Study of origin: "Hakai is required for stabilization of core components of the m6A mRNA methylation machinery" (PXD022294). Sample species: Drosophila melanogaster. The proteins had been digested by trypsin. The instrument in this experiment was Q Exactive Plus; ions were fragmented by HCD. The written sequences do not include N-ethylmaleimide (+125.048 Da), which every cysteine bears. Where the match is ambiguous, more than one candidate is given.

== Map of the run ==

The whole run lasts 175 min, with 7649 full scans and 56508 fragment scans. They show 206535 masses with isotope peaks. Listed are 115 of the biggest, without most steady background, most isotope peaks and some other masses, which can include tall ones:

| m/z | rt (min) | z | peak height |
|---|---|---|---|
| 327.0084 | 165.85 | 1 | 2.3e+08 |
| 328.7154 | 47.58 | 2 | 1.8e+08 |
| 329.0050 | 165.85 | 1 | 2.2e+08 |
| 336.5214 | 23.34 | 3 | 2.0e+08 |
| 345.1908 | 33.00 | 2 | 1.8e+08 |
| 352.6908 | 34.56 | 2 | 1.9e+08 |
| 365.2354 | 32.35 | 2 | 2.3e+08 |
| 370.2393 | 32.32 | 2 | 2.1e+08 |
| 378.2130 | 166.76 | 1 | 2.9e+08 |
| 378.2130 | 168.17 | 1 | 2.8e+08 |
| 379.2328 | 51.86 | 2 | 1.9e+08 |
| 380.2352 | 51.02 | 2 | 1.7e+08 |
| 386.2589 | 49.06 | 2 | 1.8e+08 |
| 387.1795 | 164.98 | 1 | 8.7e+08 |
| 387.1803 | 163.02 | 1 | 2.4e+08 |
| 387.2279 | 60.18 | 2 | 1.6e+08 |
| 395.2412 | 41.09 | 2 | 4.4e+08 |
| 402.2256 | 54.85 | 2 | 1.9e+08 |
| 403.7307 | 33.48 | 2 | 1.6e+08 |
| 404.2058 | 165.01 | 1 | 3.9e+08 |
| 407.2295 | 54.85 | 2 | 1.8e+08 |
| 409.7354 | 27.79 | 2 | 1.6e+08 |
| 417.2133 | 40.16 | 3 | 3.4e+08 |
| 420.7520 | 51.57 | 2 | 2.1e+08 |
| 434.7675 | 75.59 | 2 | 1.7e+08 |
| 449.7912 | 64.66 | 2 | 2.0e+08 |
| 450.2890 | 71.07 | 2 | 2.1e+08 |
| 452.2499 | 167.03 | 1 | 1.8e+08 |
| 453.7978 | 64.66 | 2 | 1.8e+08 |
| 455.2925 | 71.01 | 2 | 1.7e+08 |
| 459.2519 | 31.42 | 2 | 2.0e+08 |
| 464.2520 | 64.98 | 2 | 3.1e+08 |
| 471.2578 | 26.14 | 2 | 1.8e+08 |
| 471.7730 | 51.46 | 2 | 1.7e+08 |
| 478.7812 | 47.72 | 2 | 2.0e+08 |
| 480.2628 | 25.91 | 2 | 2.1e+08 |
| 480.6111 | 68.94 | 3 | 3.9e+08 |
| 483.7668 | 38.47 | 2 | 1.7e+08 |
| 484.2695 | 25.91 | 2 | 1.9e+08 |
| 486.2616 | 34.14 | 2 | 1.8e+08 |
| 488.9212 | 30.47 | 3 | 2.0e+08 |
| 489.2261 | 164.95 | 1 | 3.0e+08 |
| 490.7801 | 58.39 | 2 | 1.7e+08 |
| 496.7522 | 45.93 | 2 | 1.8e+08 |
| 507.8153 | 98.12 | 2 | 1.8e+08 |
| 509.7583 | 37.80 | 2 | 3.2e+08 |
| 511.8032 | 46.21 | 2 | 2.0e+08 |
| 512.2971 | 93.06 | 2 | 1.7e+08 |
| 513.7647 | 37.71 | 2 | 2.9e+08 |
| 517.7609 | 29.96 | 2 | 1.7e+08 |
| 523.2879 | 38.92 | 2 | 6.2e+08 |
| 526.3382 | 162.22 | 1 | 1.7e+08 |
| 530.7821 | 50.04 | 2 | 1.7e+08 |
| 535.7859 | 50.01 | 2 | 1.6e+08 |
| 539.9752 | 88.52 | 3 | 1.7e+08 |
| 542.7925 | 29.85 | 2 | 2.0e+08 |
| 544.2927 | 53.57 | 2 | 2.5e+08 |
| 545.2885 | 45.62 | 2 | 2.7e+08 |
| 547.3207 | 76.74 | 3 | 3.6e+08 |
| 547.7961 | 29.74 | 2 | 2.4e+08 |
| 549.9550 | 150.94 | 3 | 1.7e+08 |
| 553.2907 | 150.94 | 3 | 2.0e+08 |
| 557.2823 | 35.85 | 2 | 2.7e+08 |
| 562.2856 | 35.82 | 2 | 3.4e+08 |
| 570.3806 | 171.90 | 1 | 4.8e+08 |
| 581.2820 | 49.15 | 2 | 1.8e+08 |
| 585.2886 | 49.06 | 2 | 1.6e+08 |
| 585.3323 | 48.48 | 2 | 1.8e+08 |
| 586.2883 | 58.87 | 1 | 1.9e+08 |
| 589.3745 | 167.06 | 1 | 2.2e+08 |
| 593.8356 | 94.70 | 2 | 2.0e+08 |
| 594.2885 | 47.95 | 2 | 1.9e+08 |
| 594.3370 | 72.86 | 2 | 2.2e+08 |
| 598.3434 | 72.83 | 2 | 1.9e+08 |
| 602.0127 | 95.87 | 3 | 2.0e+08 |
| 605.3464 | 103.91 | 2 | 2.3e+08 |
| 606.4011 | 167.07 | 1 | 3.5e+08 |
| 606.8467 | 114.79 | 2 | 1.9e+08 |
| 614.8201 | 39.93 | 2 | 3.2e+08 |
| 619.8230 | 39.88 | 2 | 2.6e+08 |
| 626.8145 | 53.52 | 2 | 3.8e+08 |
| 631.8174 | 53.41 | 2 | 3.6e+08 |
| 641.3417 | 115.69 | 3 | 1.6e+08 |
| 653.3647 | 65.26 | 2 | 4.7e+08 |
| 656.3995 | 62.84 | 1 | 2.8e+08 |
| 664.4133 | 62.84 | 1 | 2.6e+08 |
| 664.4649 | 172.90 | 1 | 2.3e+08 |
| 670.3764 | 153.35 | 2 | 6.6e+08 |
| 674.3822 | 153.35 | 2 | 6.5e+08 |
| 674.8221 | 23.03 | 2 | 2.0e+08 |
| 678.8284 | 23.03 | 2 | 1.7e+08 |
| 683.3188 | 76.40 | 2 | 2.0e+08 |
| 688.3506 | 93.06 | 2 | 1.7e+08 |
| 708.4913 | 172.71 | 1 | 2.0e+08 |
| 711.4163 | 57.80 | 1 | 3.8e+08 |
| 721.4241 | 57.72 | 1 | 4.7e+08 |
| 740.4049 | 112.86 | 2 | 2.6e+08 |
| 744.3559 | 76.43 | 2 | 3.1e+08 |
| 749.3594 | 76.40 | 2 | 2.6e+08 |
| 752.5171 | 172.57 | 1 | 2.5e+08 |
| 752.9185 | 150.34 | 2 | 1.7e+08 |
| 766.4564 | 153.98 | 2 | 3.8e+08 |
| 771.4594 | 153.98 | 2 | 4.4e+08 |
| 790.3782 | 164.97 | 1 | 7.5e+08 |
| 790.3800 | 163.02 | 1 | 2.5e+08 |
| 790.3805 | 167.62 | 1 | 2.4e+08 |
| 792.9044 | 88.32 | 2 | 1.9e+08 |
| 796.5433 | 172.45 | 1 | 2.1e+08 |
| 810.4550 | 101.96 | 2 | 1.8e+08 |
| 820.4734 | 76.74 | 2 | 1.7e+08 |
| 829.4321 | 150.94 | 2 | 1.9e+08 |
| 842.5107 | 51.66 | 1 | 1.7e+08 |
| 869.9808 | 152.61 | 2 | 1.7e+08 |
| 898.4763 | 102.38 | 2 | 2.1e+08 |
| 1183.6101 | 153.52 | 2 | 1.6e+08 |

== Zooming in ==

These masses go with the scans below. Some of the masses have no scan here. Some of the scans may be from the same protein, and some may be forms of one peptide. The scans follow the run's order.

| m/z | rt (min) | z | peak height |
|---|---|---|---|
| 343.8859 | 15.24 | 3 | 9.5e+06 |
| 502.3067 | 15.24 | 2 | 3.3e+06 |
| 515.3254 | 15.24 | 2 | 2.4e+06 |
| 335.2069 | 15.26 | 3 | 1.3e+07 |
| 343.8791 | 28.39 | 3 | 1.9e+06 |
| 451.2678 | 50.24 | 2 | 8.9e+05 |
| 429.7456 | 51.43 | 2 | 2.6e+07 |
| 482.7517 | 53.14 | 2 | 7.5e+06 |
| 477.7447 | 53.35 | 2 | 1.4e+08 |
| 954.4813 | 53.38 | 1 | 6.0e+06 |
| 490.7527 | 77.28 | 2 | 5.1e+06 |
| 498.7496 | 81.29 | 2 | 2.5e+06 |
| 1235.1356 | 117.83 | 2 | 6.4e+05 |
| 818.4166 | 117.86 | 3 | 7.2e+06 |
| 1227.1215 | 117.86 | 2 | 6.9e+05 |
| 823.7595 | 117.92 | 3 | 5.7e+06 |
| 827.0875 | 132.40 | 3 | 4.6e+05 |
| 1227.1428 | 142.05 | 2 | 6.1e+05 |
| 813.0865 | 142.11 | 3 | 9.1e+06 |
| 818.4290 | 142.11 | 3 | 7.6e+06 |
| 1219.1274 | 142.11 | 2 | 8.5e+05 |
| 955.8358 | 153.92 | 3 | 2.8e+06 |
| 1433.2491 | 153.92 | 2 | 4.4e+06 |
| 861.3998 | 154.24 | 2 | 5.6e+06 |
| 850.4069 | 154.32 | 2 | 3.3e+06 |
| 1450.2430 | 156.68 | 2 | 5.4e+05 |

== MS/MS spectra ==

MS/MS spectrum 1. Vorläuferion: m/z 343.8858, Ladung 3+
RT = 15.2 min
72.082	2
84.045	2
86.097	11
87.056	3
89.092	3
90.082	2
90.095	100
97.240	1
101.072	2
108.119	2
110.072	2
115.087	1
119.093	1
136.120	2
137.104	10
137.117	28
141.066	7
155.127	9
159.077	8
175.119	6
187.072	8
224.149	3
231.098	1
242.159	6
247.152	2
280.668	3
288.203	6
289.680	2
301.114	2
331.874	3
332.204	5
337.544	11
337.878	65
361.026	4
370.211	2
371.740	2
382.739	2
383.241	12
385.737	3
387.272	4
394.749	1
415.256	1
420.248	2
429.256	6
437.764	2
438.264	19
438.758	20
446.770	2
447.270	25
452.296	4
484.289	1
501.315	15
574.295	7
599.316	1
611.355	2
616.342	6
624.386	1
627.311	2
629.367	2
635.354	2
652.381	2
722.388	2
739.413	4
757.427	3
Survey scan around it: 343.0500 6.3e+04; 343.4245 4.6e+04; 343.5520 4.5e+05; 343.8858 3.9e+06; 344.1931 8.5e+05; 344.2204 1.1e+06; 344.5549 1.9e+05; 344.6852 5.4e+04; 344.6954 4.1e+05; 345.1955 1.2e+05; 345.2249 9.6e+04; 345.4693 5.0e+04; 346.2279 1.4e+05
Labelled peaks: 155.127: y1 +K(+8) | 242.159: y2 +S | 452.296: y4 +PL | 383.241: y6 2+ +FR(+10) | 447.270: y7 2+ +Q | 289.680: b4 2+ | 394.749: b6 2+ +PL | 438.264: b7 2+ +S | 137.117: y1-H2O | 224.149: y2-H2O | 438.758: y7-NH3 2+ | 429.256: b7-H2O 2+ | 337.878: p-H2O 3+ | 84.045: immonium Q-NH3 | 86.097: immonium L/I | 101.072: immonium Q
Match: K(+8)QFR(+10)PLSK(+8)
Est. probability: 95%

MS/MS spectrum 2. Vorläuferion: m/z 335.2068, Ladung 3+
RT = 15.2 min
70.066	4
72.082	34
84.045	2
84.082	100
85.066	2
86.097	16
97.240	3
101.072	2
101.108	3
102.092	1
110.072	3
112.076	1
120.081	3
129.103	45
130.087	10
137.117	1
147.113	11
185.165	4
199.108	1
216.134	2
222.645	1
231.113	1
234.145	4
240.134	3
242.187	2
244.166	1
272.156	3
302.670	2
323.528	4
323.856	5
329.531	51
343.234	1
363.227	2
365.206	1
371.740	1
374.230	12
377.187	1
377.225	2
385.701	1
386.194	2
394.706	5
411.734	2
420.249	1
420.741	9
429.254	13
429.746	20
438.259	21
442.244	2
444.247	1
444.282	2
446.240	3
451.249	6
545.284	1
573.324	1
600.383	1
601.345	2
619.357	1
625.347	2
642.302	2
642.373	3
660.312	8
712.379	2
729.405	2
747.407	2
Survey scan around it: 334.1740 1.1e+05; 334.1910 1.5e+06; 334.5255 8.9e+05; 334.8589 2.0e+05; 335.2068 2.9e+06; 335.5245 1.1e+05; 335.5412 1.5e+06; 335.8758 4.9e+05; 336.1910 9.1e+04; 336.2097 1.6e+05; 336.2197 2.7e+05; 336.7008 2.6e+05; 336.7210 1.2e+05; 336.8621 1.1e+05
Labelled peaks: 147.113: y1 +K | 234.145: y2 +S | 444.282: y4 +PL | 222.645: y4 2+ | 600.383: y5 +R | 374.230: y6 2+ +F | 438.259: y7 2+ +Q | 429.254: b7 2+ | 129.103: y1-H2O | 130.087: y1-NH3 | 216.134: y2-H2O | 429.746: y7-NH3 2+ | 240.134: b2-NH3 | 272.156: b4-NH3 2+ | 377.225: b6-NH3 2+ | 420.249: b7-H2O 2+ | 420.741: b7-NH3 2+ | 101.108: a1 | 329.531: p-NH3 3+ | 70.066: immonium P | 84.045: immonium Q-NH3 | 84.082: immonium K-NH3 | 86.097: immonium L/I | 101.072: immonium Q | 120.081: immonium F
Match: KQFRPLSK
Est. probability: 99%

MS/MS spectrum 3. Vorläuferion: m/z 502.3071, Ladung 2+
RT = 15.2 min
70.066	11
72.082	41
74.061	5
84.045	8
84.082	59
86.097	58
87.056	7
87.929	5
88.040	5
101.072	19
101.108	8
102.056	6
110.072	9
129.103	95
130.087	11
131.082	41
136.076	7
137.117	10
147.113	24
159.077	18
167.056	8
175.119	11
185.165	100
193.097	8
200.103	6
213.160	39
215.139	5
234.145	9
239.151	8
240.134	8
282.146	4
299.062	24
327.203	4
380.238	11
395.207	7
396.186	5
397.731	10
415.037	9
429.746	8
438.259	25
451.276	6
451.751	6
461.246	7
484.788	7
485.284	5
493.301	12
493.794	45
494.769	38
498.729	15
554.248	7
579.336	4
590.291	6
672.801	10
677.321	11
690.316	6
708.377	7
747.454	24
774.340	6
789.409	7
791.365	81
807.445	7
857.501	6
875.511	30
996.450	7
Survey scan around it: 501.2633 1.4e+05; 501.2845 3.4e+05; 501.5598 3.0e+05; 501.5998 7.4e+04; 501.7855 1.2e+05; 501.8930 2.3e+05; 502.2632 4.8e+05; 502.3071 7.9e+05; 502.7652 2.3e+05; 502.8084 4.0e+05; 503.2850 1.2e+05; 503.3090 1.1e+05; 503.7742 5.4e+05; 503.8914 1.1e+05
Same neutral mass as scan 2, at another charge and at about the same time. The peaks in common include that scan's y1, y2 and y7 2+.
Labelled peaks: 147.113: y1 +K | 234.145: y2 +S | 747.454: y6 | 875.511: y7 +Q | 438.259: y7 2+ | 857.501: b7 | 129.103: y1-H2O | 130.087: y1-NH3 | 429.746: y7-NH3 2+ | 239.151: b2-H2O | 240.134: b2-NH3 | 101.108: a1 | 493.301: p-H2O 2+ | 493.794: p-NH3 2+ | 70.066: immonium P | 84.045: immonium Q-NH3 | 84.082: immonium K-NH3 | 86.097: immonium L/I | 101.072: immonium Q
Match: KQFRPLSK
Est. probability: 98%

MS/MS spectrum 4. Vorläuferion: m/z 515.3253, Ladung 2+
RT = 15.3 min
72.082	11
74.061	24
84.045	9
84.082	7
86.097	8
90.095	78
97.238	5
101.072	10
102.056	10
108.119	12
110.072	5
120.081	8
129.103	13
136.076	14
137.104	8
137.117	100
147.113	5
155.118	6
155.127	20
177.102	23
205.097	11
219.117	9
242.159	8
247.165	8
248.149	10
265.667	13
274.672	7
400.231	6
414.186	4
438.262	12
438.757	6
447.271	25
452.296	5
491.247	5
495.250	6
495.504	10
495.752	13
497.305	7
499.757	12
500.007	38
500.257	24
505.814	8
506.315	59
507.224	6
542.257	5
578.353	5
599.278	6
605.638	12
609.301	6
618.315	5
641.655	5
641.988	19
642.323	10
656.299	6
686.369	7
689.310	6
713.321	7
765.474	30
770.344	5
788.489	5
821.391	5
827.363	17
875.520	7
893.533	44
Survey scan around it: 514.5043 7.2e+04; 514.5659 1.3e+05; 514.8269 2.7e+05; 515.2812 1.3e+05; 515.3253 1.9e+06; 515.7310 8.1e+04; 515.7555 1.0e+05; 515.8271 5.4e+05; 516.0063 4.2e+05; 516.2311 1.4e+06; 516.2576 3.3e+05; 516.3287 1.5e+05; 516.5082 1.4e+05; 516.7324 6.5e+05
Same neutral mass as scan 1, in a different charge state and at about the same time. Recurring here: that scan's b7 2+, y1, y2, y4 and y7 2+.
Labelled peaks: 155.127: y1 +K(+8) | 242.159: y2 +S | 452.296: y4 +PL | 765.474: y6 +FR(+10) | 893.533: y7 +Q | 447.271: y7 2+ | 578.353: b4 | 788.489: b6 +PL | 875.520: b7 +S | 438.262: b7 2+ | 137.117: y1-H2O | 438.757: y7-NH3 2+ | 247.165: b2-H2O | 248.149: b2-NH3 | 506.315: p-H2O 2+ | 84.045: immonium Q-NH3 | 86.097: immonium L/I | 101.072: immonium Q | 120.081: immonium F
Match: K(+8)QFR(+10)PLSK(+8)
Est. probability: 99%

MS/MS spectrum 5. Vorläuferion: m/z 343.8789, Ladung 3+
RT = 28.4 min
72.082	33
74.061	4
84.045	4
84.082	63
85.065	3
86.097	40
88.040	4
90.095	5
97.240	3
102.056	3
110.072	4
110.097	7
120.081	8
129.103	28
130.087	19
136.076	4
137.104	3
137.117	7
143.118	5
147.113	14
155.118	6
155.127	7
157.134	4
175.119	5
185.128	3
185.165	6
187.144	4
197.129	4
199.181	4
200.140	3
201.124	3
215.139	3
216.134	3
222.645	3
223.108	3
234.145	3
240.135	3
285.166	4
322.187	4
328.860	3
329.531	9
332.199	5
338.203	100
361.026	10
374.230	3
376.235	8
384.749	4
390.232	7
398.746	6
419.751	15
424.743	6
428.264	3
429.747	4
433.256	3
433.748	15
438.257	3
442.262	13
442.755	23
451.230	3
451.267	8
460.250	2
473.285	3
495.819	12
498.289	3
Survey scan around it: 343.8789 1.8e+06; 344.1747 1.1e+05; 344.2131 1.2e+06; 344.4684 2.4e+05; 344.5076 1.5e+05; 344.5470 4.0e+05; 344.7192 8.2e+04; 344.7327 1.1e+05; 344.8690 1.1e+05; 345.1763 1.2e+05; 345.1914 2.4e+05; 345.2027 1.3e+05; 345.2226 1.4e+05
Labelled peaks: 147.113: y1 +K | 74.061: y1 2+ | 234.145: y2 +S | 222.645: y4 2+ +PL | 374.230: y6 2+ +FR | 438.257: y7 2+ +Q | 155.118: b1 +(+26)-K | 398.746: b6 2+ | 442.262: b7 2+ +S | 129.103: y1-H2O | 130.087: y1-NH3 | 216.134: y2-H2O | 429.747: y7-NH3 2+ | 285.166: b4-NH3 2+ | 390.232: b6-NH3 2+ | 433.256: b7-H2O 2+ | 433.748: b7-NH3 2+ | 338.203: p-NH3 3+ | 201.124: internal LS | 84.045: immonium Q-NH3 | 84.082: immonium K-NH3 | 86.097: immonium L/I | 120.081: immonium F
Match: (+26)-KQFRPLSK
Est. probability: 45%

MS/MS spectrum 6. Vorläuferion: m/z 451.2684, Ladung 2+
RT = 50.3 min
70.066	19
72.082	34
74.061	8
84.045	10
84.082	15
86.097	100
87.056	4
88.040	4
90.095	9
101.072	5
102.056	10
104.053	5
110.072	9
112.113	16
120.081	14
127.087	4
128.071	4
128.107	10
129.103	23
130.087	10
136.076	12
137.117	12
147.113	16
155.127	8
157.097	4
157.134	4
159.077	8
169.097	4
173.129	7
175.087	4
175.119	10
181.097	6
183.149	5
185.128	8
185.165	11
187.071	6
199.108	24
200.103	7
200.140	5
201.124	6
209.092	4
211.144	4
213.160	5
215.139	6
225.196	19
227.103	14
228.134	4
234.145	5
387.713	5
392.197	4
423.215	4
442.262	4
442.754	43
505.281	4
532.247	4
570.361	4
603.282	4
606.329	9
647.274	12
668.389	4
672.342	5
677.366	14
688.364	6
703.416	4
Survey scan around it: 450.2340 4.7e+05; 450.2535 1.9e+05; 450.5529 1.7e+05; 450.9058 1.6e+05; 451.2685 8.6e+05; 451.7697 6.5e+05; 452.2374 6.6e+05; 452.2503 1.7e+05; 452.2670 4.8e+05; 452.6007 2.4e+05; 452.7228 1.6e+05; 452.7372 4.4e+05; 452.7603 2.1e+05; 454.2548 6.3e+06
Labelled peaks: nothing assigned
Match: none found

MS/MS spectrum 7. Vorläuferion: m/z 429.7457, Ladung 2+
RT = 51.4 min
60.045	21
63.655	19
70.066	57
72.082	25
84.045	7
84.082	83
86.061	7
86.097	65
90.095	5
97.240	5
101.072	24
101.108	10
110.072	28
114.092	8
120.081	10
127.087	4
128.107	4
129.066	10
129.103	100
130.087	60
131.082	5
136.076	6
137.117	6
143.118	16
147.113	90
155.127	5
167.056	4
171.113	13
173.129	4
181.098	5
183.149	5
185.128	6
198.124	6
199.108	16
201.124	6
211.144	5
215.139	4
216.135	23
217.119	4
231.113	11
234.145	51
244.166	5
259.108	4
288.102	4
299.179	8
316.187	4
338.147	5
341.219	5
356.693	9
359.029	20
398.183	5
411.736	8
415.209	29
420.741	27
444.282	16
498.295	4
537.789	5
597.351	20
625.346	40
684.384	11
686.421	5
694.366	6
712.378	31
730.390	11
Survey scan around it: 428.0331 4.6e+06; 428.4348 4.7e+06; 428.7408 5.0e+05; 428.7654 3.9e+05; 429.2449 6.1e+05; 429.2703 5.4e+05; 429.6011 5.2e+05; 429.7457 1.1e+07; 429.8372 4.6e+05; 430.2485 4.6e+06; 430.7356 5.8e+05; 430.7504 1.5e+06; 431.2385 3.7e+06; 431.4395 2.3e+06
Relative to scan 2, the neutral mass is about 145.12 Da lighter. The peaks in common include scan 2's y1, y2 and y4. Moved by the same mass, divided by the ion's charge: scan 2's b7 2+ to 356.693 (b6 2+ here).
Labelled peaks: 147.113: y1 +K | 234.145: y2 +S | 444.282: y4 +PL | 259.108: b2 +(pyro)-QF | 415.209: b3 +R | 625.346: b5 +PL | 712.378: b6 +S | 356.693: b6 2+ | 129.103: y1-H2O | 130.087: y1-NH3 | 216.135: y2-H2O | 217.119: y2-NH3 | 398.183: b3-NH3 | 694.366: b6-H2O | 84.045: a1 | 231.113: a2 | 597.351: a5 | 684.384: a6 | 420.741: p-H2O 2+ | 173.129: internal LS-CO | 183.149: internal PL-CO | 201.124: internal LS | 211.144: internal PL | 60.045: immonium S | 70.066: immonium P | 84.082: immonium K-NH3 | 86.097: immonium L/I | 101.072: immonium Q | 101.108: immonium K | 120.081: immonium F
Match: (pyro)-QFRPLSK
Est. probability: 90%

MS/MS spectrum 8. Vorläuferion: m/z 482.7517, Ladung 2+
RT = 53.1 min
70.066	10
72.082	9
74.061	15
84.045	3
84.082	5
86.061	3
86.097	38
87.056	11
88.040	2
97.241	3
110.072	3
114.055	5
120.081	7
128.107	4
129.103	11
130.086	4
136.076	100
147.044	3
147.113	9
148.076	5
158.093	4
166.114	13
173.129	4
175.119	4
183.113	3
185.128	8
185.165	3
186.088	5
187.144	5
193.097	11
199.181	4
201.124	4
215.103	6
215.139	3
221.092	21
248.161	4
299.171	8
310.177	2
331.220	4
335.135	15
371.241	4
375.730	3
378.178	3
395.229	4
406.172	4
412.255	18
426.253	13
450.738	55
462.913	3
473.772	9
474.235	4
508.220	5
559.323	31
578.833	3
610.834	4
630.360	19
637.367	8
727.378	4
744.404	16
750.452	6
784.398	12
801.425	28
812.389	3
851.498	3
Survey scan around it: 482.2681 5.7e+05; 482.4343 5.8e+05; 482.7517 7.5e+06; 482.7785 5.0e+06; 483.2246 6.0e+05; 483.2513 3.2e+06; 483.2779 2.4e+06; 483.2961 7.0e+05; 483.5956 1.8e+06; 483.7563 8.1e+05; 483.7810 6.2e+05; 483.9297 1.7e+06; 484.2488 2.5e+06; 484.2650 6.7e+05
Labelled peaks: 185.128: y1 +R(+10) | 299.171: y2 +N | 412.255: y3 +L | 559.323: y4 +F | 630.360: y5 +A | 744.404: y6 +N | 801.425: y7 +G | 221.092: b2 +YG | 335.135: b3 +N | 406.172: b4 +A | 395.229: y3-NH3 | 727.378: y6-NH3 | 784.398: y7-NH3 | 193.097: a2 | 378.178: a4 | 474.235: p-NH3 2+ | 158.093: internal NA-CO | 186.088: internal NA | 86.097: immonium L/I | 87.056: immonium N | 120.081: immonium F | 136.076: immonium Y
Match: YGNAFLNR(+10)
Est. probability: 90%

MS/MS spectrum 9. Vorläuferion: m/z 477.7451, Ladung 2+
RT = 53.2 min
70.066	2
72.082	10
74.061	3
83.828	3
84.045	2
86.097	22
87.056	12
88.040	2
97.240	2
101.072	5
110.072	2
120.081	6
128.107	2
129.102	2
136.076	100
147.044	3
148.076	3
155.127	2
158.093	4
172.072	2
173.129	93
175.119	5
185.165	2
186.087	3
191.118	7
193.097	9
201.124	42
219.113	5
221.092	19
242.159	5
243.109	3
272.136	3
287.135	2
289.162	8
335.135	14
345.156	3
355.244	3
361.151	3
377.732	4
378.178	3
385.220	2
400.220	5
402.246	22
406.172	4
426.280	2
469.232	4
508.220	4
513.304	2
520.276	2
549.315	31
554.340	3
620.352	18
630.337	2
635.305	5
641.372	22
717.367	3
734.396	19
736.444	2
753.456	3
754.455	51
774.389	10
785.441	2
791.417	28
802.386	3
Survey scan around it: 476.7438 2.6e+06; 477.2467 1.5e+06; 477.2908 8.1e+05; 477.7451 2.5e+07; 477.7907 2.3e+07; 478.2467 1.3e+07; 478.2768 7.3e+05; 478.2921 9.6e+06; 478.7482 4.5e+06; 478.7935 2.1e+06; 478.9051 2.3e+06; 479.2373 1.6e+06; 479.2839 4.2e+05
Relative to scan 8, the neutral mass is about 10.01 Da lighter. Recurring here: scan 8's b2, b3 and b4. Shifted by that mass: that scan's y1 to 175.119, y2 to 289.162, y3 to 402.246, y4 to 549.315, y5 to 620.352.
Labelled peaks: 175.119: y1 +R | 289.162: y2 +N | 402.246: y3 +L | 549.315: y4 +F | 620.352: y5 +A | 734.396: y6 +N | 791.417: y7 +G | 221.092: b2 +YG | 335.135: b3 +N | 406.172: b4 +A | 158.093: y1-NH3 | 272.136: y2-NH3 | 385.220: y3-NH3 | 717.367: y6-NH3 | 774.389: y7-NH3 | 193.097: a2 | 378.178: a4 | 469.232: p-NH3 2+ | 172.072: internal GN | 186.087: internal NA | 191.118: internal AF-CO | 219.113: internal AF | 243.109: internal GNA | 86.097: immonium L/I | 87.056: immonium N | 120.081: immonium F | 136.076: immonium Y
Match: YGNAFLNR
Est. probability: 99%

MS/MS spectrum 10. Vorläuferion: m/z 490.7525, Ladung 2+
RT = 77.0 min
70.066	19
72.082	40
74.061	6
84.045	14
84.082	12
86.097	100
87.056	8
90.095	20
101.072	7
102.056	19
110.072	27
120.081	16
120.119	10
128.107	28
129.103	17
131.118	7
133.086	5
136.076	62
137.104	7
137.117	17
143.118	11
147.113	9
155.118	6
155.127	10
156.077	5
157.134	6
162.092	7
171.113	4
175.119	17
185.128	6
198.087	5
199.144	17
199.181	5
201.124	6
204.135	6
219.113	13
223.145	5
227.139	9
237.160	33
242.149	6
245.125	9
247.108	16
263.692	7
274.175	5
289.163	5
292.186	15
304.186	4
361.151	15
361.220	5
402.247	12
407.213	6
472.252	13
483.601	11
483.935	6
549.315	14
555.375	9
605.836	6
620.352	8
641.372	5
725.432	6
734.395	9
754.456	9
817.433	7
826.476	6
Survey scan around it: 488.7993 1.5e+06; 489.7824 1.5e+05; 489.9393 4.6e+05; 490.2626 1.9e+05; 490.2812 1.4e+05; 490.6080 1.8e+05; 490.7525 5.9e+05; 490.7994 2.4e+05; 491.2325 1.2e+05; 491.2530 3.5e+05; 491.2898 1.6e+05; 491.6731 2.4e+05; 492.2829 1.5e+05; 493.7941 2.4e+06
Against scan 9, the neutral mass is about 26.01 Da heavier. Recurring here: scan 9's y1, y2, y3, y4, y5 and y6. Moved by the same mass: that scan's b2 to 247.108, b3 to 361.151.
Labelled peaks: 175.119: y1 +R | 289.163: y2 +N | 402.247: y3 +L | 549.315: y4 +F | 620.352: y5 +A | 734.395: y6 +N | 247.108: b2 +(+26)-YG | 361.151: b3 +N | 162.092: a1 | 219.113: a2 | 86.097: immonium L/I | 87.056: immonium N | 120.081: immonium F | 136.076: immonium Y
Match: (+26)-YGNAFLNR
Est. probability: 55%

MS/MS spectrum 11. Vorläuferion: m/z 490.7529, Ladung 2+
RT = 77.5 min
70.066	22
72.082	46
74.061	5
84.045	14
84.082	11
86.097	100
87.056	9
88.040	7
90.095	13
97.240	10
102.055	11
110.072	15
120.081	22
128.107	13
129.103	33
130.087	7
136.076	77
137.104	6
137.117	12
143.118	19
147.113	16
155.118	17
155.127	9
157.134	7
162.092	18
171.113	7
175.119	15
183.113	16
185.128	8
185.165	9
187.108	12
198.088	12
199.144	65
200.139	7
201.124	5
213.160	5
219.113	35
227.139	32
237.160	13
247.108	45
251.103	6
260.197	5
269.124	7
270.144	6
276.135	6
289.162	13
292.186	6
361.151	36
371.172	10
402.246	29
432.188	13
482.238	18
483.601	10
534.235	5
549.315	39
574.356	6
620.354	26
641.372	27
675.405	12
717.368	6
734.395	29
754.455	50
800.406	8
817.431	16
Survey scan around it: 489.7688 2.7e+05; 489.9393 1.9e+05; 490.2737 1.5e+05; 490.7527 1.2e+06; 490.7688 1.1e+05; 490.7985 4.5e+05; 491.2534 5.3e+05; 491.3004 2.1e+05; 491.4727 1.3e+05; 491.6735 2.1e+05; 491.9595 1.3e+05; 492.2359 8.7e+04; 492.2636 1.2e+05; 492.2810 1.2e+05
Labelled peaks: nothing assigned
Match: unassigned

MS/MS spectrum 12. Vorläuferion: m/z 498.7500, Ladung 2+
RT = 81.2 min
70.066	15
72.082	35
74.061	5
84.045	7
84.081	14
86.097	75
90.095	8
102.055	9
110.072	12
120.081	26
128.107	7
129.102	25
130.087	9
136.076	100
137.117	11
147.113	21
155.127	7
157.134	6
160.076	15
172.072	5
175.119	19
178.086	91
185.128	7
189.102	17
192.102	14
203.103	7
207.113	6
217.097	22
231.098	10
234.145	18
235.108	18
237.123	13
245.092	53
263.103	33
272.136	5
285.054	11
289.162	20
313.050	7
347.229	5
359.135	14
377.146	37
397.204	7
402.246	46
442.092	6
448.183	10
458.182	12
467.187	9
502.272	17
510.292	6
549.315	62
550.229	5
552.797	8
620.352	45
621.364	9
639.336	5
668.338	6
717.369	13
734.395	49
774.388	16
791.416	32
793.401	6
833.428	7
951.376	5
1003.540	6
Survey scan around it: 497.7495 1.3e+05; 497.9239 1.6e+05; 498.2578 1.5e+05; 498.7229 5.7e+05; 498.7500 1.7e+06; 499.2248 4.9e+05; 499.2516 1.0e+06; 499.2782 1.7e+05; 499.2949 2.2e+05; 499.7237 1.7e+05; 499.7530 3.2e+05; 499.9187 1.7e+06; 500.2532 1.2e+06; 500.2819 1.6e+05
Relative to scan 9, this peptide measures about 42.01 Da heavier. The peaks in common include scan 9's y1, y2, y3, y4, y5, y6 and y7. Shifted by that mass: that scan's b2 to 263.103, b3 to 377.146, b4 to 448.183.
Labelled peaks: 175.119: y1 +R | 289.162: y2 +N | 402.246: y3 +L | 549.315: y4 +F | 620.352: y5 +A | 734.395: y6 +N | 791.416: y7 +G | 263.103: b2 +(ac)-YG | 377.146: b3 +N | 448.183: b4 +A | 272.136: y2-NH3 | 717.369: y6-NH3 | 774.388: y7-NH3 | 245.092: b2-H2O | 359.135: b3-H2O | 178.086: a1 | 235.108: a2 | 172.072: internal GN | 86.097: immonium L/I | 120.081: immonium F | 136.076: immonium Y
Match: (ac)-YGNAFLNR
Est. probability: 90%

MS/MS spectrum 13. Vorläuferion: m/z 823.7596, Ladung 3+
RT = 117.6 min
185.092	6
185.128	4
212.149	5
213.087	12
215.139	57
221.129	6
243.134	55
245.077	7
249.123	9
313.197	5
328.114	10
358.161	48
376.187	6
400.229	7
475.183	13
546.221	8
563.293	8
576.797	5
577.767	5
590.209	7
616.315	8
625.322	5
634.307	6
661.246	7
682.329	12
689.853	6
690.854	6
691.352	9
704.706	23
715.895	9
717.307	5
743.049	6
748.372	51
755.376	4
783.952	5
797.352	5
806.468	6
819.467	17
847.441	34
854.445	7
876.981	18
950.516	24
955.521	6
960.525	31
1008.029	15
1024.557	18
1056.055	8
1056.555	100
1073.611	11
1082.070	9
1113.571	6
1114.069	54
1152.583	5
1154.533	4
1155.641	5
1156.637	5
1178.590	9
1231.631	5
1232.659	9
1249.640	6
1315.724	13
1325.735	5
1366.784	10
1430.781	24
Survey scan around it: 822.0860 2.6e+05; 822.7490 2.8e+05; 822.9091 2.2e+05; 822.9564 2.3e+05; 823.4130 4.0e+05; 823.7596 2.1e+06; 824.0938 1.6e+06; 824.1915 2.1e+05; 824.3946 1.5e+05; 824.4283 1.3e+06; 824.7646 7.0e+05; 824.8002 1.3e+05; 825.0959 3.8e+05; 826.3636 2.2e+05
Labelled peaks: 212.149: y2 +GK(+8) | 313.197: y3 +T | 400.229: y4 +S | 563.293: y5 +Y | 691.352: y6 +Q | 748.372: y7 +G | 847.441: y8 +V | 960.525: y9 +L | 1073.611: y10 +L | 1430.781: y13 +PM(ox)I | 715.895: y13 2+ | 783.952: y14 2+ +K(+8) | 819.467: y15 2+ +A | 876.981: y16 2+ +D | 950.516: y17 2+ +F | 1008.029: y18 2+ +D | 1056.555: y19 2+ +P | 704.706: y19 3+ | 1114.069: y20 2+ +D | 743.049: y20 3+ | 1178.590: y21 2+ +E | 243.134: b2 +LE | 358.161: b3 +D | 717.307: b6 +PDF | 755.376: b13 2+ | 1315.724: y12-H2O | 1366.784: y13-CH4SO | 1024.557: y19-CH4SO 2+ | 1082.070: y20-CH4SO 2+ | 215.139: a2 | 185.092: internal DP-CO | 213.087: internal DP | 245.077: internal ED | 328.114: internal DPD | 475.183: internal DPDF | 546.221: internal PDFDA | 682.329: internal PDFDAK(+8)
Match: LEDPDFDAK(+8)PM(ox)ILLVGQYSTGK(+8)
Est. probability: 99%

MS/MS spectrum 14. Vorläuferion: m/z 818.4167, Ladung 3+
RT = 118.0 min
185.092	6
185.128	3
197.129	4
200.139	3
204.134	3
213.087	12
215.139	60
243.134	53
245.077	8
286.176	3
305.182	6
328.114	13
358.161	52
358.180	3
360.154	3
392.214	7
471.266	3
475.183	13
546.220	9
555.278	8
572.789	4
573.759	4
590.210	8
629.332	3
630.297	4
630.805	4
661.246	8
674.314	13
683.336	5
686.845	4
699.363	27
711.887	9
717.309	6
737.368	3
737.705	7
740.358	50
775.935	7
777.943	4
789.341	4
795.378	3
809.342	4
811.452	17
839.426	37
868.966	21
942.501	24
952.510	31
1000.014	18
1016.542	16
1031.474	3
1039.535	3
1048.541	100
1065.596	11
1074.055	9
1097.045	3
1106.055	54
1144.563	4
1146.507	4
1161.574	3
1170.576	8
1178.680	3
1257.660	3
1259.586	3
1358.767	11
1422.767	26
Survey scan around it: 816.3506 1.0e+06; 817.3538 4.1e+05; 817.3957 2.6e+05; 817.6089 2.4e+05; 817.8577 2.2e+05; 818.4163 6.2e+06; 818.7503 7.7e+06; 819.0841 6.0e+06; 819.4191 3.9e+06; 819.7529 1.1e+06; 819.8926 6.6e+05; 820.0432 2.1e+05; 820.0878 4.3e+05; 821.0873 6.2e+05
Against scan 13, the neutral mass is about 16.03 Da lighter. Recurring here: scan 13's b2, b3 and b6. Moved by the same mass, divided by the ion's charge: that scan's y14 2+ to 775.935, y15 2+ to 811.452, y16 2+ to 868.966, y17 2+ to 942.501, y18 2+ to 1000.014.
Labelled peaks: 204.134: y2 +GK | 305.182: y3 +T | 392.214: y4 +S | 555.278: y5 +Y | 683.336: y6 +Q | 740.358: y7 +G | 839.426: y8 +V | 952.510: y9 +L | 1065.596: y10 +L | 1178.680: y11 +I | 1422.767: y13 +PM(ox) | 711.887: y13 2+ | 775.935: y14 2+ +K | 811.452: y15 2+ +A | 868.966: y16 2+ +D | 942.501: y17 2+ +F | 1000.014: y18 2+ +D | 1048.541: y19 2+ +P | 699.363: y19 3+ | 1106.055: y20 2+ +D | 737.705: y20 3+ | 1170.576: y21 2+ +E | 243.134: b2 +LE | 358.161: b3 +D | 717.309: b6 +PDF | 1031.474: b9 +DAK | 1358.767: y13-CH4SO | 1016.542: y19-CH4SO 2+ | 1039.535: y19-H2O 2+ | 1074.055: y20-CH4SO 2+ | 1097.045: y20-H2O 2+ | 1161.574: y21-H2O 2+ | 215.139: a2 | 185.092: internal DP-CO | 200.139: internal AK | 213.087: internal DP | 245.077: internal ED | 328.114: internal DPD | 358.180: internal PM(ox)I | 360.154: internal PDF | 471.266: internal PM(ox)IL | 475.183: internal DPDF | 546.220: internal PDFDA | 674.314: internal PDFDAK
Match: LEDPDFDAKPM(ox)ILLVGQYSTGK
Est. probability: 99%

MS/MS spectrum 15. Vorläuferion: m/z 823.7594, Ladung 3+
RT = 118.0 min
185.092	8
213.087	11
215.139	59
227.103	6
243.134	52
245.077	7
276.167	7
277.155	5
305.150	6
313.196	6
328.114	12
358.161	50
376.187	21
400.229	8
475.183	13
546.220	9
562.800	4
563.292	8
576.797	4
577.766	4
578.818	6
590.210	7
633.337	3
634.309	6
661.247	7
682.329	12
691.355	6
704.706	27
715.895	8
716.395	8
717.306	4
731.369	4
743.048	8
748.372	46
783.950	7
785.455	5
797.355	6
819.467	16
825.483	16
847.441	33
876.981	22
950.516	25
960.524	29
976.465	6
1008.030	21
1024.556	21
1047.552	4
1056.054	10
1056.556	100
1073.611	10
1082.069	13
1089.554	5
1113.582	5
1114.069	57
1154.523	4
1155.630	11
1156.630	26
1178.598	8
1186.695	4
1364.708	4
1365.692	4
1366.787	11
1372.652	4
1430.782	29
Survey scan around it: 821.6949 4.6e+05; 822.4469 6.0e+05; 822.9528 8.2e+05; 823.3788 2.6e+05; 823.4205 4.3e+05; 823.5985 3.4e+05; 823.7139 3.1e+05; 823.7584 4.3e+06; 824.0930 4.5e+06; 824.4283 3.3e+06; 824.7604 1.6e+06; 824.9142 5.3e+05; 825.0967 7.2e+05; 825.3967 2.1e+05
Same precursor as scan 13 and at about the same time. Recurring here: that scan's y16 2+, y17 2+, y18 2+, y19 2+, y19 3+, y20 2+, y20 3+ and y21 2+.
Labelled peaks: 313.196: y3 +TGK(+8) | 400.229: y4 +S | 563.292: y5 +Y | 691.355: y6 +Q | 748.372: y7 +G | 847.441: y8 +V | 960.524: y9 +L | 1073.611: y10 +L | 1186.695: y11 +I | 1430.782: y13 +PM(ox) | 715.895: y13 2+ | 783.950: y14 2+ +K(+8) | 819.467: y15 2+ +A | 876.981: y16 2+ +D | 950.516: y17 2+ +F | 1008.030: y18 2+ +D | 1056.556: y19 2+ +P | 704.706: y19 3+ | 1114.069: y20 2+ +D | 743.048: y20 3+ | 1178.598: y21 2+ +E | 243.134: b2 +LE | 358.161: b3 +D | 717.306: b6 +PDF | 1366.787: y13-CH4SO | 1024.556: y19-CH4SO 2+ | 1047.552: y19-H2O 2+ | 1082.069: y20-CH4SO 2+ | 215.139: a2 | 185.092: internal DP-CO | 213.087: internal DP | 245.077: internal ED | 328.114: internal DPD | 475.183: internal DPDF | 546.220: internal PDFDA | 682.329: internal PDFDAK(+8) | 716.395: y13 2+ iso1
Match: LEDPDFDAK(+8)PM(ox)ILLVGQYSTGK(+8)
Est. probability: 99%

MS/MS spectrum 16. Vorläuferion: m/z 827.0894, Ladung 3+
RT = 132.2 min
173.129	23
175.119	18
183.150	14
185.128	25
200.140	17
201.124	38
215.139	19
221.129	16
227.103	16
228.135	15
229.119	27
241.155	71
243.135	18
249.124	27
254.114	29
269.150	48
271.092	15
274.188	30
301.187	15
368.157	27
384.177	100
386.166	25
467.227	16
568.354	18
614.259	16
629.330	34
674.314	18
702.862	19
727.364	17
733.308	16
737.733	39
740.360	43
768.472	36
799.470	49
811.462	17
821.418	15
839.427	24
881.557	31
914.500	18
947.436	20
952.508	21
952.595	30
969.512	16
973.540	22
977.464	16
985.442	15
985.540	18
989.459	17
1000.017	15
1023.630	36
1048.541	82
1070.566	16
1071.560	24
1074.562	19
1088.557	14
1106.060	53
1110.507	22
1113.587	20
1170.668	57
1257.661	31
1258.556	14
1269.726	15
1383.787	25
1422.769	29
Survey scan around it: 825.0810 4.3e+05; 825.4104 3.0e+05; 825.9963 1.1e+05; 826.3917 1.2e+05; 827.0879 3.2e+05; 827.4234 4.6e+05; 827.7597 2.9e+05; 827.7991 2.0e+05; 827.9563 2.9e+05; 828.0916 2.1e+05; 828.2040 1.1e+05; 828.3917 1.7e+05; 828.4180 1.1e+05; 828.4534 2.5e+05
Labelled peaks: 740.360: y7 | 839.427: y8 +V | 952.508: y9 +L | 1422.769: y13 | 811.462: y15 2+ +AK | 1000.017: y18 2+ +DFD | 1048.541: y19 2+ +P | 1106.060: y20 2+ +D | 269.150: b2 +(+26)-LE | 384.177: b3 +D | 241.155: a2 | 821.418: p-NH3 3+ | 674.314: internal PDFDAK
Match: (+26)-LEDPDFDAKPM(ox)ILLVGQYSTGK
Est. probability: 40%

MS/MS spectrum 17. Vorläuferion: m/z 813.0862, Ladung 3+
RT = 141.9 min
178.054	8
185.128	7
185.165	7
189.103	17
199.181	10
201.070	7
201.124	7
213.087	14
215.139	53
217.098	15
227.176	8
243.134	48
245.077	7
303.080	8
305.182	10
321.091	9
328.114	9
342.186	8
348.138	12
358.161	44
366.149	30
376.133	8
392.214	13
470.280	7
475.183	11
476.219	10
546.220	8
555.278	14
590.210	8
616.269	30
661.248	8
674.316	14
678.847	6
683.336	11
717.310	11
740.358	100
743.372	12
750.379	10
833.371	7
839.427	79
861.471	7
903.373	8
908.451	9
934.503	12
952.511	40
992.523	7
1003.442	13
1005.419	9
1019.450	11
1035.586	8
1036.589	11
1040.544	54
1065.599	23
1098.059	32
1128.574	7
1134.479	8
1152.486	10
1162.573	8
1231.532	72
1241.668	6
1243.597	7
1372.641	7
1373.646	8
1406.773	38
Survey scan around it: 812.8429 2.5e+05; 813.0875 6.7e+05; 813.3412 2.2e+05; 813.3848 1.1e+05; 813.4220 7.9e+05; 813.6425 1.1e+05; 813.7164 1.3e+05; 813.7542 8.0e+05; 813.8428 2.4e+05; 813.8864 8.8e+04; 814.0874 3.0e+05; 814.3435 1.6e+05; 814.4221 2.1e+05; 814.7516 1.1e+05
Compared with scan 14, this peptide measures about 15.99 Da lighter. The peaks in common include that scan's y3, y4, y5, y6, y7, y8, y9 and y10. Shifted by that mass, divided by the ion's charge: that scan's y13 to 1406.773, y17 2+ to 934.503, y19 2+ to 1040.544, y20 2+ to 1098.059, y21 2+ to 1162.573.
Labelled peaks: 305.182: y3 +TGK | 392.214: y4 +S | 555.278: y5 +Y | 683.336: y6 +Q | 740.358: y7 +G | 839.427: y8 +V | 952.511: y9 +L | 1065.599: y10 +L | 1406.773: y13 +PMI | 934.503: y17 2+ | 1040.544: y19 2+ +PD | 1098.059: y20 2+ +D | 1162.573: y21 2+ +E | 243.134: b2 +LE | 358.161: b3 +D | 717.310: b6 +PDF | 903.373: b8 +DA | 1372.641: b12 | 743.372: b13 2+ +L | 215.139: a2 | 199.181: internal IL-CO | 213.087: internal DP | 227.176: internal IL | 245.077: internal ED | 328.114: internal DPD | 342.186: internal PMI | 470.280: internal KPMI | 475.183: internal DPDF | 546.220: internal PDFDA | 674.316: internal PDFDAK | 1373.646: b12 iso1
Match: LEDPDFDAKPMILLVGQYSTGK
Est. probability: 99%

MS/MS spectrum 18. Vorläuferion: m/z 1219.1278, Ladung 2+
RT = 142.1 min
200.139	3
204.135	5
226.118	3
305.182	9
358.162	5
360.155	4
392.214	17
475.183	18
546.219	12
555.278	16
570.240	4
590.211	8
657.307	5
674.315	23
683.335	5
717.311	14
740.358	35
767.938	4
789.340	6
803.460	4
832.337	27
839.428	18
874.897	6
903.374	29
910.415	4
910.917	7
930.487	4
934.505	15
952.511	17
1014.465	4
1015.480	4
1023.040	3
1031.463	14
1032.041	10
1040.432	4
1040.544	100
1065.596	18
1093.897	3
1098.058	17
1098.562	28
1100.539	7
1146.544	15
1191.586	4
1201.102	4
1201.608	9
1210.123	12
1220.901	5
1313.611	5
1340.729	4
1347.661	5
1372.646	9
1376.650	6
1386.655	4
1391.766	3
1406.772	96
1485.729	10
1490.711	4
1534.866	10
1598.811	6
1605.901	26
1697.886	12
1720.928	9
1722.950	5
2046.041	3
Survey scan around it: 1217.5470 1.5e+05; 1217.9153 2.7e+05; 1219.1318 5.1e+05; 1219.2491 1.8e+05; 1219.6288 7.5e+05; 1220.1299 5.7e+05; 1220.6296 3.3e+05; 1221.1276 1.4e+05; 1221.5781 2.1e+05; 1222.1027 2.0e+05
Same neutral mass as scan 17, at another charge and at about the same time. The peaks in common include scan 17's y7, y8, y9, y10, y13, y17 2+, y19 2+ and y20 2+.
Labelled peaks: 204.135: y2 +GK | 305.182: y3 +T | 392.214: y4 +S | 555.278: y5 +Y | 683.335: y6 +Q | 740.358: y7 +G | 839.428: y8 +V | 952.511: y9 +L | 1065.596: y10 +L | 1406.772: y13 +PMI | 1534.866: y14 +K | 767.938: y14 2+ | 1605.901: y15 +A | 803.460: y15 2+ | 1720.928: y16 +D | 934.505: y17 2+ +F | 1040.544: y19 2+ +PD | 1098.058: y20 2+ +D | 358.162: b3 +LED | 570.240: b5 +PD | 717.311: b6 +F | 832.337: b7 +D | 903.374: b8 +A | 1031.463: b9 +K | 1372.646: b12 +PMI | 1485.729: b13 +L | 1598.811: b14 +L | 1697.886: b15 +V | 2046.041: b18 +GQY | 1210.123: p-H2O 2+ | 200.139: internal AK | 360.155: internal PDF | 475.183: internal DPDF | 546.219: internal PDFDA | 674.315: internal PDFDAK | 1098.562: y20 2+ iso1
Match: LEDPDFDAKPMILLVGQYSTGK
Est. probability: 99%

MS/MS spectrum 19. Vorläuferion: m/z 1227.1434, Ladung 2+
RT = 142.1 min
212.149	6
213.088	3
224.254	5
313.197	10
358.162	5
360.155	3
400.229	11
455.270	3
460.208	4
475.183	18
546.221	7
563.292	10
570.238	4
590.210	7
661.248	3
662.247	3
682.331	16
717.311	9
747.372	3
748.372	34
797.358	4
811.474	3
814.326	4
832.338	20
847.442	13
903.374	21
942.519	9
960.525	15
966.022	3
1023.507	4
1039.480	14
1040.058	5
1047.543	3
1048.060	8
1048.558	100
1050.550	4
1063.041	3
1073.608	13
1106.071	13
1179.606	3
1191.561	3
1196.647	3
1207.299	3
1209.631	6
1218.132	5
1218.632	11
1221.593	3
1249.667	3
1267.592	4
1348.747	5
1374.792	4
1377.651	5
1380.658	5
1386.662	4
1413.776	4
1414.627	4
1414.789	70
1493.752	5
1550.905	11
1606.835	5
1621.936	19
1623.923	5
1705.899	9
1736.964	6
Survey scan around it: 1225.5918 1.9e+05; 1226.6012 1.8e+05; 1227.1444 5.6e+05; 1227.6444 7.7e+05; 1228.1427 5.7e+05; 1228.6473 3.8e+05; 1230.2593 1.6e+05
Compared with scan 15, the neutral mass is about 15.98 Da lighter. Recurring here: that scan's b6, y3, y4, y5, y7, y8, y9 and y10. Moved by the same mass, divided by the ion's charge: that scan's y13 to 1414.789, y15 2+ to 811.474, y17 2+ to 942.519, y19 2+ to 1048.558, y20 2+ to 1106.071.
Labelled peaks: 212.149: y2 +GK(+8) | 313.197: y3 +T | 400.229: y4 +S | 563.292: y5 +Y | 748.372: y7 +GQ | 847.442: y8 +V | 960.525: y9 +L | 1073.608: y10 +L | 1414.789: y13 +PMI | 1550.905: y14 +K(+8) | 1621.936: y15 +A | 811.474: y15 2+ | 1736.964: y16 +D | 942.519: y17 2+ +F | 1048.558: y19 2+ +PD | 1106.071: y20 2+ +D | 358.162: b3 +LED | 570.238: b5 +PD | 717.311: b6 +F | 832.338: b7 +D | 903.374: b8 +A | 1039.480: b9 +K(+8) | 1380.658: b12 +PMI | 1493.752: b13 +L | 747.372: b13 2+ | 1606.835: b14 +L | 1705.899: b15 +V | 814.326: b7-H2O | 1218.132: p-H2O 2+ | 1218.632: p-NH3 2+ | 213.088: internal DP | 360.155: internal PDF | 455.270: internal PMIL | 475.183: internal DPDF | 546.221: internal PDFDA | 682.331: internal PDFDAK(+8)
Match: LEDPDFDAK(+8)PMILLVGQYSTGK(+8)
Est. probability: 99%

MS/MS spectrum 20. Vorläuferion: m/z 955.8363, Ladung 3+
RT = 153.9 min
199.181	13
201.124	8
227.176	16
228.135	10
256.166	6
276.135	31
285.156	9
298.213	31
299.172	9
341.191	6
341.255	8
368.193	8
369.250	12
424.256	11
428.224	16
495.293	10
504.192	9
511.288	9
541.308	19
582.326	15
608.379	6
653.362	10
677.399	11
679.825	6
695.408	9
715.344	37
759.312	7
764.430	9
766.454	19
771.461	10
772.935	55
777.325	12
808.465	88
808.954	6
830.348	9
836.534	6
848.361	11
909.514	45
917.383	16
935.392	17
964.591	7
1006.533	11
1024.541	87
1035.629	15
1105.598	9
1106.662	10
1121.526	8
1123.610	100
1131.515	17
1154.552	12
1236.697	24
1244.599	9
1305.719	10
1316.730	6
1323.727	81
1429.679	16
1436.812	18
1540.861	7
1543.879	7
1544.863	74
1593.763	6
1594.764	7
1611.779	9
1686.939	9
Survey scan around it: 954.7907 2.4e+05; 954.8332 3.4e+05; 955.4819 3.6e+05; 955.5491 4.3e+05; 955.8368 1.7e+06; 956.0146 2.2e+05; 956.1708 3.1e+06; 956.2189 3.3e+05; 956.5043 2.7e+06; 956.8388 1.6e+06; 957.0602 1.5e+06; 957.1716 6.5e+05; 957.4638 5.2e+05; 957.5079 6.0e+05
Labelled peaks: 341.191: y3 +GEK(+8) | 428.224: y4 +S | 541.308: y5 +L | 808.465: y8 +PGI | 909.514: y9 +T | 1024.541: y10 +D | 1123.610: y11 +V | 1236.697: y12 +I | 1323.727: y13 +S | 1436.812: y14 +I | 276.135: b2 +FQ | 504.192: b3 +C | 777.325: b6 +SSV | 848.361: b7 +A | 935.392: b8 +S | 1131.515: b10 +PV | 1244.599: b11 +L | 1429.679: b13 +NA | 1006.533: y10-H2O | 1105.598: y11-H2O | 1305.719: y13-H2O | 653.362: y13-H2O 2+ | 759.312: b6-H2O | 830.348: b7-H2O | 917.383: b8-H2O | 1611.779: b15-H2O | 199.181: internal IL-CO | 201.124: internal IS | 227.176: internal IL | 228.135: internal LN | 299.172: internal LNA | 424.256: internal PVLN | 495.293: internal PVLNA | 608.379: internal PVLNAI
Match: FQCSSVASPVLNAISIVDTPGILSGEK(+8)
Est. probability: 99%

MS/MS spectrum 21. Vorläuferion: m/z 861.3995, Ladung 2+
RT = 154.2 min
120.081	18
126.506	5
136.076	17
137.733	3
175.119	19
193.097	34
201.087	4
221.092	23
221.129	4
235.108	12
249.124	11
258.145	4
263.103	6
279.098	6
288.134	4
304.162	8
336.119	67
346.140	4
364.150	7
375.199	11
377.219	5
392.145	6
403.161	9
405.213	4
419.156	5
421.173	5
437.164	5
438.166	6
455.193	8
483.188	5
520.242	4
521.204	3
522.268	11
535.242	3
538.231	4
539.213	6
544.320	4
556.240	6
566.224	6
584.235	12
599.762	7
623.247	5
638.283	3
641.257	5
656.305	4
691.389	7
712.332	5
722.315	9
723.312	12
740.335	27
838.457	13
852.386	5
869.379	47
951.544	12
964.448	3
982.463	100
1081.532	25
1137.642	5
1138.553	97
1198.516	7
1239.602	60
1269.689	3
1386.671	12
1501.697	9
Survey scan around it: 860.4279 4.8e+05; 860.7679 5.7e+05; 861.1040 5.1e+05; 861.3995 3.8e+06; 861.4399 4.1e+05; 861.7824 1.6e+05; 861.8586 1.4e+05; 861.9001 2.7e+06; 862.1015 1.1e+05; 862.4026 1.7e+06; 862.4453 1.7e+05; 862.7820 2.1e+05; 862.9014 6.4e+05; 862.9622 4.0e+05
Labelled peaks: 175.119: y1 +R | 304.162: y2 +E | 375.199: y3 +A | 522.268: y4 +F | 869.379: y6 +EW(diox) | 1081.532: y8 +VL | 1138.553: y9 +G | 1239.602: y10 +T | 1386.671: y11 +F | 1501.697: y12 +D | 221.092: b2 +GY | 336.119: b3 +D | 483.188: b4 +F | 584.235: b5 +T | 641.257: b6 +G | 723.312: y5-NH3 | 566.224: b5-H2O | 623.247: b6-H2O | 722.315: b7-H2O | 964.448: b9-H2O | 193.097: a2 | 455.193: a4 | 556.240: a5 | 852.386: p-H2O 2+ | 201.087: internal AE | 221.129: internal FT-CO | 235.108: internal DF-CO | 249.124: internal FT | 258.145: internal TGV | 263.103: internal DF | 279.098: internal YD | 346.140: internal DFT-H2O | 364.150: internal DFT | 405.213: internal FTGV | 421.173: internal DFTG | 120.081: immonium F | 136.076: immonium Y
Match: GYDFTGVLEW(diox)FAER
Est. probability: 90%

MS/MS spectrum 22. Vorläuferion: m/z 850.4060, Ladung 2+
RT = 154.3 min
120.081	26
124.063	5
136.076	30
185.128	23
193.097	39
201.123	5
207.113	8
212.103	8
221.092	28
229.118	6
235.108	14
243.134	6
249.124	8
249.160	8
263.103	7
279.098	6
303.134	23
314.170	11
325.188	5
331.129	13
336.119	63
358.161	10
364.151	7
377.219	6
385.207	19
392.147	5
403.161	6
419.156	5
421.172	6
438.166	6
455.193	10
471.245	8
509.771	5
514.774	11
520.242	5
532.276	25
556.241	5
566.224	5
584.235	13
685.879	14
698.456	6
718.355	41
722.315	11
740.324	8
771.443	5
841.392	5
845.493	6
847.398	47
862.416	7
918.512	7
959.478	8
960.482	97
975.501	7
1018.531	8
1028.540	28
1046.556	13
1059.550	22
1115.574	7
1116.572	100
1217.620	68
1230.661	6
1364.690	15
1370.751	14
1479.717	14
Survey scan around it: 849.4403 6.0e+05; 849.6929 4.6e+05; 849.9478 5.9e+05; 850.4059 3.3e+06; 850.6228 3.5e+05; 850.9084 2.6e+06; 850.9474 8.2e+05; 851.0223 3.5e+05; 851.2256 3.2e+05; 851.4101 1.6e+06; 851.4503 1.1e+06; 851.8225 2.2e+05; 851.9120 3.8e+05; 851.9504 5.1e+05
Against scan 21, this peptide measures about 21.99 Da lighter. Shared peaks include that scan's b2, b3 and b5. Moved by the same mass: scan 21's y6 to 847.398, y8 to 1059.550, y9 to 1116.572, y10 to 1217.620, y11 to 1364.690.
Labelled peaks: 185.128: y1 +R(+10) | 314.170: y2 +E | 385.207: y3 +A | 532.276: y4 +F | 718.355: y5 +W | 847.398: y6 +E | 960.482: y7 +L | 1059.550: y8 +V | 1116.572: y9 +G | 1217.620: y10 +T | 1364.690: y11 +F | 1479.717: y12 +D | 221.092: b2 +GY | 336.119: b3 +D | 584.235: b5 +FT | 740.324: b7 +GV | 566.224: b5-H2O | 722.315: b7-H2O | 193.097: a2 | 556.241: a5 | 841.392: p-H2O 2+ | 235.108: internal DF-CO | 243.134: internal LE | 249.124: internal FT | 263.103: internal DF | 279.098: internal YD | 364.151: internal DFT | 421.172: internal DFTG | 120.081: immonium F | 136.076: immonium Y
Match: GYDFTGVLEWFAER(+10)
Est. probability: 99%

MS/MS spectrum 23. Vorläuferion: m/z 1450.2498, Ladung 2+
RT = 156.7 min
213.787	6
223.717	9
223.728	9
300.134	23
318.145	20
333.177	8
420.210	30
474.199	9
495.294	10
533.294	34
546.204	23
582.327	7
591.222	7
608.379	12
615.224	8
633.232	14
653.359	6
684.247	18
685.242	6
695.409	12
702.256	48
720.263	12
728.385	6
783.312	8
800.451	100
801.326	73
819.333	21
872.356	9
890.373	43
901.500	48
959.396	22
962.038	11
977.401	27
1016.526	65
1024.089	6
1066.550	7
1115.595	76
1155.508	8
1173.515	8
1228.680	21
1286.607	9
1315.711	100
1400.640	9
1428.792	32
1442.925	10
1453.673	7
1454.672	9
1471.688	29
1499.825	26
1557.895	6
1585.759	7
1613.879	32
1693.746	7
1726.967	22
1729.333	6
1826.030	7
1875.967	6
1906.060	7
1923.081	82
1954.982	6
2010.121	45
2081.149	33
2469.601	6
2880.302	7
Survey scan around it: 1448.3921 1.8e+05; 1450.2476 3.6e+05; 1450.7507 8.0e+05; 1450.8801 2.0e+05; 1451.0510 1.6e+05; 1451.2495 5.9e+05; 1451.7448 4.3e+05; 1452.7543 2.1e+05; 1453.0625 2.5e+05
Labelled peaks: 333.177: y3 +GEK | 420.210: y4 +S | 533.294: y5 +L | 800.451: y8 +PGI | 901.500: y9 +T | 1016.526: y10 +D | 1115.595: y11 +V | 1228.680: y12 +I | 1315.711: y13 +S | 1428.792: y14 +I | 1499.825: y15 +A | 1613.879: y16 +N | 1726.967: y17 +L | 1826.030: y18 +V | 1923.081: y19 +P | 962.038: y19 2+ | 2010.121: y20 +S | 2081.149: y21 +A | 318.145: b2 +(ac)-FQ | 546.204: b3 +C | 633.232: b4 +S | 720.263: b5 +S | 819.333: b6 +V | 890.373: b7 +A | 977.401: b8 +S | 1173.515: b10 +PV | 1286.607: b11 +L | 1400.640: b12 +N | 1471.688: b13 +A | 1906.060: y19-NH3 | 300.134: b2-H2O | 615.224: b4-H2O | 702.256: b5-H2O | 801.326: b6-H2O | 872.356: b7-H2O | 959.396: b8-H2O | 1155.508: b10-H2O | 1453.673: b13-H2O | 1454.672: b13-NH3 | 495.294: internal PVLNA | 608.379: internal PVLNAI
Match: (ac)-FQCSSVASPVLNAISIVDTPGILSGEK
Est. probability: 85%

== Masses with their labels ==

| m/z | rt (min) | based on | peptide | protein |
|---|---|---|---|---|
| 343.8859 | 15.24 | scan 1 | K(+8)QFR(+10)PLSK(+8) | Past1 |
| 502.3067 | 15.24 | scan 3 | KQFRPLSK | Past1 |
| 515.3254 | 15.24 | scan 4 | K(+8)QFR(+10)PLSK(+8) | Past1 |
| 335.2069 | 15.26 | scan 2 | KQFRPLSK | Past1 |
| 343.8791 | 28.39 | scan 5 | (+26)-KQFRPLSK (only a guess) | Past1, if the peptide is right |
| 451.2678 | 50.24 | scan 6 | no label | - |
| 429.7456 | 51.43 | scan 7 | (pyro)-QFRPLSK | Past1 |
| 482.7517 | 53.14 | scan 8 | YGNAFLNR(+10) | Past1 |
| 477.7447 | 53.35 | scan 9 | YGNAFLNR | Past1 |
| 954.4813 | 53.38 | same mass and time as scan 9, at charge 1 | YGNAFLNR | Past1 |
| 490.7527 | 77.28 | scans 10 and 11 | (+26)-YGNAFLNR (uncertain) | Past1, if the peptide is right |
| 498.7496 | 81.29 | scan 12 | (ac)-YGNAFLNR | Past1 |
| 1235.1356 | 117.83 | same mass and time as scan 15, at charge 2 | LEDPDFDAK(+8)PM(ox)ILLVGQYSTGK(+8) | Past1 |
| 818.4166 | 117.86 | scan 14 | LEDPDFDAKPM(ox)ILLVGQYSTGK | Past1 |
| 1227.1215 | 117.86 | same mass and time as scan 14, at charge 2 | LEDPDFDAKPM(ox)ILLVGQYSTGK | Past1 |
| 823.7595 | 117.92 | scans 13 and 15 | LEDPDFDAK(+8)PM(ox)ILLVGQYSTGK(+8) | Past1 |
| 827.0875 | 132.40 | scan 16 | (+26)-LEDPDFDAKPM(ox)ILLVGQYSTGK (only a guess) | Past1, if the peptide is right |
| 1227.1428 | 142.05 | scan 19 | LEDPDFDAK(+8)PMILLVGQYSTGK(+8) | Past1 |
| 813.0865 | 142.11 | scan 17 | LEDPDFDAKPMILLVGQYSTGK | Past1 |
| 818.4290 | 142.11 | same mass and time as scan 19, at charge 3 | LEDPDFDAK(+8)PMILLVGQYSTGK(+8) | Past1 |
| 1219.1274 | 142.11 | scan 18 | LEDPDFDAKPMILLVGQYSTGK | Past1 |
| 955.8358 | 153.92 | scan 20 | FQCSSVASPVLNAISIVDTPGILSGEK(+8) | Past1 |
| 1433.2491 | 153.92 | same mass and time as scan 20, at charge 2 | FQCSSVASPVLNAISIVDTPGILSGEK(+8) | Past1 |
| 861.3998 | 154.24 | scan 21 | GYDFTGVLEW(diox)FAER | Past1 |
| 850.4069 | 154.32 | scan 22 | GYDFTGVLEWFAER(+10) | Past1 |
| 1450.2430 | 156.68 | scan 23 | (ac)-FQCSSVASPVLNAISIVDTPGILSGEK | Past1 |

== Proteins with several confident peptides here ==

- Scans 1, 2, 3, 4, 7, 8, 9, 12, 13, 14, 15, 17, 18, 19, 20, 21, 22 and 23: 6 peptides of AT21416p (Past1, Q8T8W3). These scans cover residues 53-74, 123-165 and 171-184 of its 540 residues. Scans 5, 10 and 16 may belong here too.